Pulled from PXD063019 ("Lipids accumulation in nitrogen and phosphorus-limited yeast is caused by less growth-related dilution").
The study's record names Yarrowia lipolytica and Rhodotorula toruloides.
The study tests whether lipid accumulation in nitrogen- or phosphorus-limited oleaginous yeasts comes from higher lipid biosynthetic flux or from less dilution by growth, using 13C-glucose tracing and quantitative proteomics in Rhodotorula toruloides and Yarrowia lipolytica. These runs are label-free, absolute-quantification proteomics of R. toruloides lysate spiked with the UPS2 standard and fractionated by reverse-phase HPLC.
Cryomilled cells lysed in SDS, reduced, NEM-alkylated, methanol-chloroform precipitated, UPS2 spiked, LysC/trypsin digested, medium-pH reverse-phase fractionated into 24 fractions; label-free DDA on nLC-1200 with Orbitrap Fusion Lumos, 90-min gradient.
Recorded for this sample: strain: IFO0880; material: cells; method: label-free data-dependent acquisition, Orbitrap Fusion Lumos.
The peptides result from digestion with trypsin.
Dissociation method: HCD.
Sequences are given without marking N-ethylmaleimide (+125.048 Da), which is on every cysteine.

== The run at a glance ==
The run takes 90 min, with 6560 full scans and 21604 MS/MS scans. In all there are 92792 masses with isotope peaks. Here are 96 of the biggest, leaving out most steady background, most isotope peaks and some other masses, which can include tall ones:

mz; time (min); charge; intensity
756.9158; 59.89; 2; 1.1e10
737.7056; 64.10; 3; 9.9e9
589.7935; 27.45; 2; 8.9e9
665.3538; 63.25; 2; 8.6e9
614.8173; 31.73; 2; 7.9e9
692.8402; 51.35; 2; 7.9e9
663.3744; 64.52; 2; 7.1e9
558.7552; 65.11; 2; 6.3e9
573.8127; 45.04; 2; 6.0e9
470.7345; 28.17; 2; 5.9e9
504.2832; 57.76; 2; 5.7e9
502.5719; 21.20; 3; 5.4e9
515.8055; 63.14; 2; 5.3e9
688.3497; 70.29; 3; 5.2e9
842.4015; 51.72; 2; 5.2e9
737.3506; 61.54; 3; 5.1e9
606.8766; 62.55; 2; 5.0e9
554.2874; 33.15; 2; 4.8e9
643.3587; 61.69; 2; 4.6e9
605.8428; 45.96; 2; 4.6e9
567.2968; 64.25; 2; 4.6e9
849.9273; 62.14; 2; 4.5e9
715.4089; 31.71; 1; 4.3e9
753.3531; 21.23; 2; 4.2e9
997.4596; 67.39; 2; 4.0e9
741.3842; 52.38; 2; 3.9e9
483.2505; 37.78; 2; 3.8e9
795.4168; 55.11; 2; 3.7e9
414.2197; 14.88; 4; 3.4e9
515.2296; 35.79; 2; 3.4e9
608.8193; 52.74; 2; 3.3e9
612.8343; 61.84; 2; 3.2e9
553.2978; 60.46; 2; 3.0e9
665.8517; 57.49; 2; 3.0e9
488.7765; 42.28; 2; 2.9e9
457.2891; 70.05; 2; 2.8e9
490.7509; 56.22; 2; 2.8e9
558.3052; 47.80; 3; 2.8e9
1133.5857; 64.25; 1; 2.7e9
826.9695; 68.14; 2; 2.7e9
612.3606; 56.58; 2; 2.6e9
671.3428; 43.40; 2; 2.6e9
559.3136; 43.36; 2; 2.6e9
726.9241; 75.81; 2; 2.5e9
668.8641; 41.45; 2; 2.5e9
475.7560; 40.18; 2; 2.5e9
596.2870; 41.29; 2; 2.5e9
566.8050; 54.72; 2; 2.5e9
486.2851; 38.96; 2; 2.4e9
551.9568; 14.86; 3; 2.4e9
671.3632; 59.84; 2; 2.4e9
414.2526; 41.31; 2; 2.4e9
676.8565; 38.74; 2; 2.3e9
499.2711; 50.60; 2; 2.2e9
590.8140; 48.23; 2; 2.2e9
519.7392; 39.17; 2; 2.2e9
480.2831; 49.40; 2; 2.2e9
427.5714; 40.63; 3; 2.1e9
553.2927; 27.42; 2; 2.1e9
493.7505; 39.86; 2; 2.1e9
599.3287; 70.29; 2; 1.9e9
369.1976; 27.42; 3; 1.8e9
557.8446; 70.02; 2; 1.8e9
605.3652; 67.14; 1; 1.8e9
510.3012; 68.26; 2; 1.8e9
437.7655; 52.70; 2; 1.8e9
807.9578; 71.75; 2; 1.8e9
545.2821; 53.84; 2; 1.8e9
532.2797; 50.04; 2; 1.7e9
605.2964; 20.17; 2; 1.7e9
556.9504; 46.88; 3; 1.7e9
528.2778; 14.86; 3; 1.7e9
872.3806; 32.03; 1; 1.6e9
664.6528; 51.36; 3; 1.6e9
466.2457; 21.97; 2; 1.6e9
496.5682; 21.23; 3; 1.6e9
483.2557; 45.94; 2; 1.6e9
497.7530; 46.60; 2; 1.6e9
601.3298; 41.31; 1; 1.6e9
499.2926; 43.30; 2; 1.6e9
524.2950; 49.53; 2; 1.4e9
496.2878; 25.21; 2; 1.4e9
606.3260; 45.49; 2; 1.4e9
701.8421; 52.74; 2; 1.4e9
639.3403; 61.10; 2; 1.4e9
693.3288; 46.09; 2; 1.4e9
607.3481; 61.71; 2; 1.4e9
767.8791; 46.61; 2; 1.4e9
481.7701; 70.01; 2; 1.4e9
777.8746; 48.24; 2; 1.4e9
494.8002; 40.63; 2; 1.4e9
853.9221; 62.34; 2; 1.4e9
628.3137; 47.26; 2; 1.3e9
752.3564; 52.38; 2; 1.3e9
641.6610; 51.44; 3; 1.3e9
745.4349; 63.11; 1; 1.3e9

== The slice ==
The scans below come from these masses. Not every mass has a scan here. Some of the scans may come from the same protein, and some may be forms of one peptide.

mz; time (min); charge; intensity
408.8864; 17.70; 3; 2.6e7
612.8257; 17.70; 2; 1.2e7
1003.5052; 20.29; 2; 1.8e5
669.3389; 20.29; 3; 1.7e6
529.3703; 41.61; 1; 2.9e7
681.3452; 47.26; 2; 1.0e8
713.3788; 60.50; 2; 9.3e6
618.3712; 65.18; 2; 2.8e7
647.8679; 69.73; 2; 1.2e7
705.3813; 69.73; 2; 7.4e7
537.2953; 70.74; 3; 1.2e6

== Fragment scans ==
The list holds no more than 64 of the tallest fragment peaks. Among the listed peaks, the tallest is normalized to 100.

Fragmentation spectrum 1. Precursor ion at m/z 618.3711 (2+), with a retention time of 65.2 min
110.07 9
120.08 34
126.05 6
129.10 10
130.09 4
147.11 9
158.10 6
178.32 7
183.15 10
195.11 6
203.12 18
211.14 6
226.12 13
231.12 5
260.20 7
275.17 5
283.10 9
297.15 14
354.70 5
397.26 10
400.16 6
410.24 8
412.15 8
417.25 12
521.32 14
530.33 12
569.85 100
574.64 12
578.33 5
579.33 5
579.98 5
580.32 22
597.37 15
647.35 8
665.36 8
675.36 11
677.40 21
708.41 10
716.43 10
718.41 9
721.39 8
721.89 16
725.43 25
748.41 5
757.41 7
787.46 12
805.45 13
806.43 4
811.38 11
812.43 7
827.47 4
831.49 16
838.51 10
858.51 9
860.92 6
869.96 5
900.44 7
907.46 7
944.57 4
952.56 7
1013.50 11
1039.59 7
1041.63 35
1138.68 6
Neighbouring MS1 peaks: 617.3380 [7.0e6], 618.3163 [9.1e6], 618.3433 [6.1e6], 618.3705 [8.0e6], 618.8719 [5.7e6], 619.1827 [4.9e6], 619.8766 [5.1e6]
Peak identities:
- 129.10: y1-H2O
- 130.09: y1-NH3
- 147.11: y1
- 195.11: b2
- 275.17: y3
- 521.32: y11^2
- 569.85: y12^2
- 718.41: y8
- 831.49: y9
- 944.57: y10
- 1041.63: y11
- 1138.68: y12
Interpretation: PPPLLSAATLGAK, very strong, 99%

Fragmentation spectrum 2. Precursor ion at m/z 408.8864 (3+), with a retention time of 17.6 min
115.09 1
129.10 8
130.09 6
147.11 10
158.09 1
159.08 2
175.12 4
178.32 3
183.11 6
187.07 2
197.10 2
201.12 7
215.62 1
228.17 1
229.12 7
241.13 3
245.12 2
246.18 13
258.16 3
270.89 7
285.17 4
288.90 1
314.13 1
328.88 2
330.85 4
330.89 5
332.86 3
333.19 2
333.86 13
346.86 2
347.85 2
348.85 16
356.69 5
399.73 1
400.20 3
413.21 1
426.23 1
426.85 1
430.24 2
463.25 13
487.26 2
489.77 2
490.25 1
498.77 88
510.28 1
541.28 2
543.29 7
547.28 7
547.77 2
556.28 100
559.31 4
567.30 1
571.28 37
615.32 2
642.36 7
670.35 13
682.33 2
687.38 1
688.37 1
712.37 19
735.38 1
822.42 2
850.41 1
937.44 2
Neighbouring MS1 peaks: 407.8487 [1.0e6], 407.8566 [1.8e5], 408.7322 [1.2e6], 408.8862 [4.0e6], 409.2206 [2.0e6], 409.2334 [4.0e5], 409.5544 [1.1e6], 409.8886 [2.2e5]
Peak identities:
- 158.09: y1-NH3
- 159.08: internal-AS
- 175.12: y1
- 187.07: internal-DA
- 201.12: a2
- 215.62: y4^2
- 229.12: b2
- 245.12: y2-NH3
- 285.17: internal-AGR
- 333.19: y3
- 356.69: y8^2
- 400.20: internal-DAGR
- 426.23: y9-NH3^2
- 430.24: y4
- 463.25: y10^2
- 487.26: y5
- 489.77: y11-H2O^2
- 490.25: y11-NH3^2
- 498.77: y11^2
- 541.28: y6-NH3
- 547.28: y12-H2O^2
- 547.77: y12-NH3^2
- 556.28: y12^2
- 615.32: y7
- 712.37: y8
Interpretation: LDAGRPGAGPASR, very strong, 99%

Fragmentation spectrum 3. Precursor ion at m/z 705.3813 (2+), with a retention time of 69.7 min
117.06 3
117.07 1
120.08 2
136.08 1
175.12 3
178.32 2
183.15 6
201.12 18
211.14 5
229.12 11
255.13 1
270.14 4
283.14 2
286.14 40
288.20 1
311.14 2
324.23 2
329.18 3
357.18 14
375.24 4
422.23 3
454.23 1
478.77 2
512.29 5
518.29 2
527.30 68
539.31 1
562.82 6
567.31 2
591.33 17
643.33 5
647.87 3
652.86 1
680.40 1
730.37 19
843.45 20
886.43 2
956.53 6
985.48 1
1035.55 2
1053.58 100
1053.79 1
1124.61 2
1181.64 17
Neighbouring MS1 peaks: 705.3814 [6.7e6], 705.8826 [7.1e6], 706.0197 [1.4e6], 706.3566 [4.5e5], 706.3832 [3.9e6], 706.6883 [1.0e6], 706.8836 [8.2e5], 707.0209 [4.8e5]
Peak identities:
- 175.12: y1
- 183.15: internal-PI-CO
- 201.12: a2
- 211.14: internal-PI
- 229.12: b2
- 286.14: b3
- 288.20: y2
- 324.23: internal-PIL
- 329.18: a4
- 357.18: b4
- 375.24: y3
- 422.23: y7^2
- 454.23: b5
- 478.77: y8^2
- 512.29: y4
- 518.29: y9-H2O^2
- 527.30: y9^2
- 562.82: y10^2
- 567.31: b6
- 591.33: y11^2
- 643.33: y5
- 647.87: y12^2
- 680.40: b7
- 730.37: y6
- 843.45: y7
- 956.53: y8
- 1053.58: y9
- 1181.64: y11
Interpretation: DIGAPILSMHSIR, very strong, 99%

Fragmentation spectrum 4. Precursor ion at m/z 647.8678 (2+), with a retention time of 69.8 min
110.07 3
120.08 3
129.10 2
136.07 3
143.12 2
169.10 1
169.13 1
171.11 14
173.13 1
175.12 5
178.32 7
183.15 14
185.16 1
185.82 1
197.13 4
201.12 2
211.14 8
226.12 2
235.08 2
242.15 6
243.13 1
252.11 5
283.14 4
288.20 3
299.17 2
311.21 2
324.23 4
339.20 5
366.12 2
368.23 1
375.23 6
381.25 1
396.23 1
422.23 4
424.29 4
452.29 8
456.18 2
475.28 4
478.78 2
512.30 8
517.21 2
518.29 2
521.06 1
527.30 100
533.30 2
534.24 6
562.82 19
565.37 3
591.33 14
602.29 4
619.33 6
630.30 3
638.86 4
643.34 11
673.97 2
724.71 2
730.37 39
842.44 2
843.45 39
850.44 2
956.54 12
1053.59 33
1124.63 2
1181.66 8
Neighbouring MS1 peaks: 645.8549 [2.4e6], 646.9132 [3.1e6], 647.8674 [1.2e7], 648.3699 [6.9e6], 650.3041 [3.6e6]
Against scan 3, the neutral mass is about 115.03 Da lighter. The two peak together, so the shorter may have broken off the longer in the ion source. Recurring here: scan 3's y7^2, y8, y8^2, y9, y9^2, y10^2, y11 and y11^2. Moved by the same mass: that scan's b3 to 171.11 (b2 here), b4 to 242.15 (b3 here), b5 to 339.20 (b4 here), b6 to 452.29 (b5 here), b7 to 565.37 (b6 here).
Peak identities:
- 110.07: imm. H
- 143.12: a2
- 169.10: internal-AP
- 171.11: b2
- 173.13: internal-LS-CO
- 175.12: y1
- 183.15: internal-PI-CO
- 201.12: internal-LS
- 211.14: internal-PI
- 226.12: internal-GAP
- 242.15: b3
- 288.20: y2
- 311.21: a4
- 324.23: internal-PIL
- 339.20: b4
- 375.23: y3
- 422.23: y7^2
- 452.29: b5
- 478.78: y8^2
- 512.30: y4
- 518.29: y9-H2O^2
- 527.30: y9^2
- 562.82: y10^2
- 565.37: b6
- 591.33: y11^2
- 638.86: p-H2O^2
- 643.34: y5
- 730.37: y6
- 843.45: y7
- 956.54: y8
- 1053.59: y9
- 1124.63: y10
- 1181.66: y11
Interpretation: IGAPILSMHSIR, very strong, 99%

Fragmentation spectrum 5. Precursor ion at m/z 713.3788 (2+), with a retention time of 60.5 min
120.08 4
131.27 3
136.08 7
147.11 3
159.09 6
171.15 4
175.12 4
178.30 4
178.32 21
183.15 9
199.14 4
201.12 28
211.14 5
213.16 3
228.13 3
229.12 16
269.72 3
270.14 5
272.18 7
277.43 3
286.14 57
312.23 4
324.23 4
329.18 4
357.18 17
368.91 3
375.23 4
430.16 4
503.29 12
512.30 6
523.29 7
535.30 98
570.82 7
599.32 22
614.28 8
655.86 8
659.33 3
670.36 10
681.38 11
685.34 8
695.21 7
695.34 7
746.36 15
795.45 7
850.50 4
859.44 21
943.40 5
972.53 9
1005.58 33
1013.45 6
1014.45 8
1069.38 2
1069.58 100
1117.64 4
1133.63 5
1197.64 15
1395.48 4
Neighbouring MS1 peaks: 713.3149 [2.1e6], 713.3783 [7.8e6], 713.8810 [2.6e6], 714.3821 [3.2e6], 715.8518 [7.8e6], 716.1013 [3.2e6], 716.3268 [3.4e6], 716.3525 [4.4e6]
Compared with scan 3, this peptide measures about 15.99 Da heavier. Shared peaks include scan 3's b2, b3, b4, y1 and y3. Shifted by that mass: scan 3's y5 to 659.33, y6 to 746.36, y7 to 859.44, y8 to 972.53, y9 to 1069.58.
Peak identities:
- 175.12: y1
- 183.15: internal-PI-CO
- 201.12: a2
- 211.14: internal-PI
- 229.12: b2
- 286.14: b3
- 329.18: a4
- 357.18: b4
- 375.23: y3
- 503.29: y9-CH4SO^2
- 535.30: y9^2
- 570.82: y10^2
- 599.32: y11^2
- 655.86: y12^2
- 659.33: y5
- 681.38: p-CH4SO^2
- 746.36: y6
- 795.45: y7-CH4SO
- 859.44: y7
- 972.53: y8
- 1005.58: y9-CH4SO
- 1069.58: y9
- 1197.64: y11
Interpretation: DIGAPILSM[Oxidation]HSIR, very strong, 98%

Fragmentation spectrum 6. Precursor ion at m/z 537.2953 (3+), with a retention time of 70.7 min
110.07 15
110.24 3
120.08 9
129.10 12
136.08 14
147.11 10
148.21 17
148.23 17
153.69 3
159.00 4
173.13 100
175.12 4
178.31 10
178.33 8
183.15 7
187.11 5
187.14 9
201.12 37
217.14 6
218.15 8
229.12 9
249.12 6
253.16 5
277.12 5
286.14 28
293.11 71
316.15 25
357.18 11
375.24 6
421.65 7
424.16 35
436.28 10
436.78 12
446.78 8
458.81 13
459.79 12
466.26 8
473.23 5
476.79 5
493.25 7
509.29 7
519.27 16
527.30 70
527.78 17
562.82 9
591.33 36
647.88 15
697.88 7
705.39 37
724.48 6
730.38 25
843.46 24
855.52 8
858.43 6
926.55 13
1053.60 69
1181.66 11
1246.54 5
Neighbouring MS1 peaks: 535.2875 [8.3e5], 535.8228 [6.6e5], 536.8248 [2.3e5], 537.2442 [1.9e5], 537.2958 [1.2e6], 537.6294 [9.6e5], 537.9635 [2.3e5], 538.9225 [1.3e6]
Relative to scan 3, the neutral mass is about 200.12 Da heavier. Recurring here: that scan's y6, y7, y9, y9^2, y10^2, y11, y11^2 and y12^2.
Peak identities:
- 110.07: imm. H
- 173.13: a2
- 175.12: y1
- 201.12: b2
- 229.12: internal-DI
- 286.14: internal-DIG
- 316.15: b3
- 357.18: y6-NH3^2
- 375.24: y3
- 527.30: y9^2
- 562.82: y10^2
- 591.33: y11^2
- 647.88: y12^2
- 705.39: y13^2
- 730.38: y6
- 843.46: y7
- 1053.60: y9
- 1181.66: y11
Interpretation: TVDIGAPILSMHSIR, very strong, 99%

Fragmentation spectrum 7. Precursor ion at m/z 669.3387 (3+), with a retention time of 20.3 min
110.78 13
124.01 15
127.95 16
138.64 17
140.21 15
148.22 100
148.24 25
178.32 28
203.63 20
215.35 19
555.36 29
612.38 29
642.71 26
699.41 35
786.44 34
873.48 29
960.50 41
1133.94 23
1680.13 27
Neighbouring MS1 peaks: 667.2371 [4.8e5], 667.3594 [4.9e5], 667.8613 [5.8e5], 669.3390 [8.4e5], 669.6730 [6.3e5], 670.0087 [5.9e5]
Peak identities:
- 555.36: y5
- 612.38: y6
- 699.41: y7
- 786.44: y8
- 873.48: y9
- 960.50: y10
Interpretation: KPTSASTGTAGSSSSSGPPITK, strong, 90%

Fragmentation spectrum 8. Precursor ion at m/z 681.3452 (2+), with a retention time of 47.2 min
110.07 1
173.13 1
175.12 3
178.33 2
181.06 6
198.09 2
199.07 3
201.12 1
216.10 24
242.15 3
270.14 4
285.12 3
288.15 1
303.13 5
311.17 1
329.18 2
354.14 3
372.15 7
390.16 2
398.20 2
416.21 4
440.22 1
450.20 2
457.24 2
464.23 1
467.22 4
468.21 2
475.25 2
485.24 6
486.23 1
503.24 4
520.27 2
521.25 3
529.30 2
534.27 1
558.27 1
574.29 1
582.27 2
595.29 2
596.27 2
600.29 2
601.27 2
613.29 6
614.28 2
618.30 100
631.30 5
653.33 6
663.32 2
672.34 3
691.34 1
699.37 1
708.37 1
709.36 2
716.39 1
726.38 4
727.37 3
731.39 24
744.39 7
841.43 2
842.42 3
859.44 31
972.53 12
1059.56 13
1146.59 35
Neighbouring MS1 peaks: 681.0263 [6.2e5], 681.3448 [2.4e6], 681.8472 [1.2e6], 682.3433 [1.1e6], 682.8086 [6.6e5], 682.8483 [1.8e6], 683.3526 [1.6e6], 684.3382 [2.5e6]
Peak identities:
- 173.13: internal-SL-CO
- 175.12: y1
- 198.09: b2-H2O
- 199.07: b2-NH3
- 201.12: internal-SL
- 216.10: b2
- 242.15: internal-LQ
- 270.14: internal-SSL-H2O
- 285.12: b3-H2O
- 288.15: internal-SSL
- 303.13: b3
- 311.17: internal-SLQ-H2O
- 329.18: internal-SLQ
- 372.15: b4-H2O
- 390.16: b4
- 416.21: internal-QSSL
- 464.23: y4
- 475.25: a5
- 485.24: b5-H2O
- 503.24: b5
- 521.25: y5
- 600.29: y6-H2O
- 601.27: y6-NH3
- 613.29: b6-H2O
- 618.30: y6
- 631.30: b6
- 672.34: p-H2O^2
- 716.39: a7
- 726.38: b7-H2O
- 727.37: b7-NH3
- 731.39: y7
- 744.39: b7
- 842.42: y8-NH3
- 859.44: y8
- 972.53: y9
- 1059.56: y10
- 1146.59: y11
Interpretation: SQSSLQIPGGTMR, very strong, 99%

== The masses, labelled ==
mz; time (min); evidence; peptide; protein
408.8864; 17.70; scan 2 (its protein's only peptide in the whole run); LDAGRPGAGPASR; DASH complex subunit DUO1 (A0A0K3CNL6) (rests on one peptide)
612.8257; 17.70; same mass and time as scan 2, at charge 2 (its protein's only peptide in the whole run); LDAGRPGAGPASR; DASH complex subunit DUO1 (A0A0K3CNL6) (rests on one peptide)
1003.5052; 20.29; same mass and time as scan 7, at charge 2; KPTSASTGTAGSSSSSGPPITK; Enzyme activator (A0A0K3CIA8)
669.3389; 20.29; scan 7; KPTSASTGTAGSSSSSGPPITK; Enzyme activator (A0A0K3CIA8)
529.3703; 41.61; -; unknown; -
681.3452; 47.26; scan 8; SQSSLQIPGGTMR; Enzyme activator (A0A0K3CIA8)
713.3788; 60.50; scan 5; DIGAPILSM[Oxidation]HSIR; aspartyl aminopeptidase (A0A0K3CL40)
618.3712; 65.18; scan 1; PPPLLSAATLGAK; Enzyme activator (A0A0K3CIA8)
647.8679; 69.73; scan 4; IGAPILSMHSIR; aspartyl aminopeptidase (A0A0K3CL40)
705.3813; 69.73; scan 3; DIGAPILSMHSIR; aspartyl aminopeptidase (A0A0K3CL40)
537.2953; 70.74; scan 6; TVDIGAPILSMHSIR; aspartyl aminopeptidase (A0A0K3CL40)

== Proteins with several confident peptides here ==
- Scans 1, 7 and 8: 3 peptides of Enzyme activator (FGENESH: predicted gene_10.77, A0A0K3CIA8). These scans cover residues 491-503, 505-526 and 727-739 of its 928 residues.
- Scans 3, 4, 5 and 6: 3 peptides of aspartyl aminopeptidase (FGENESH: predicted gene_9.382, A0A0K3CL40). These scans cover residues 449-463 of its 496 residues.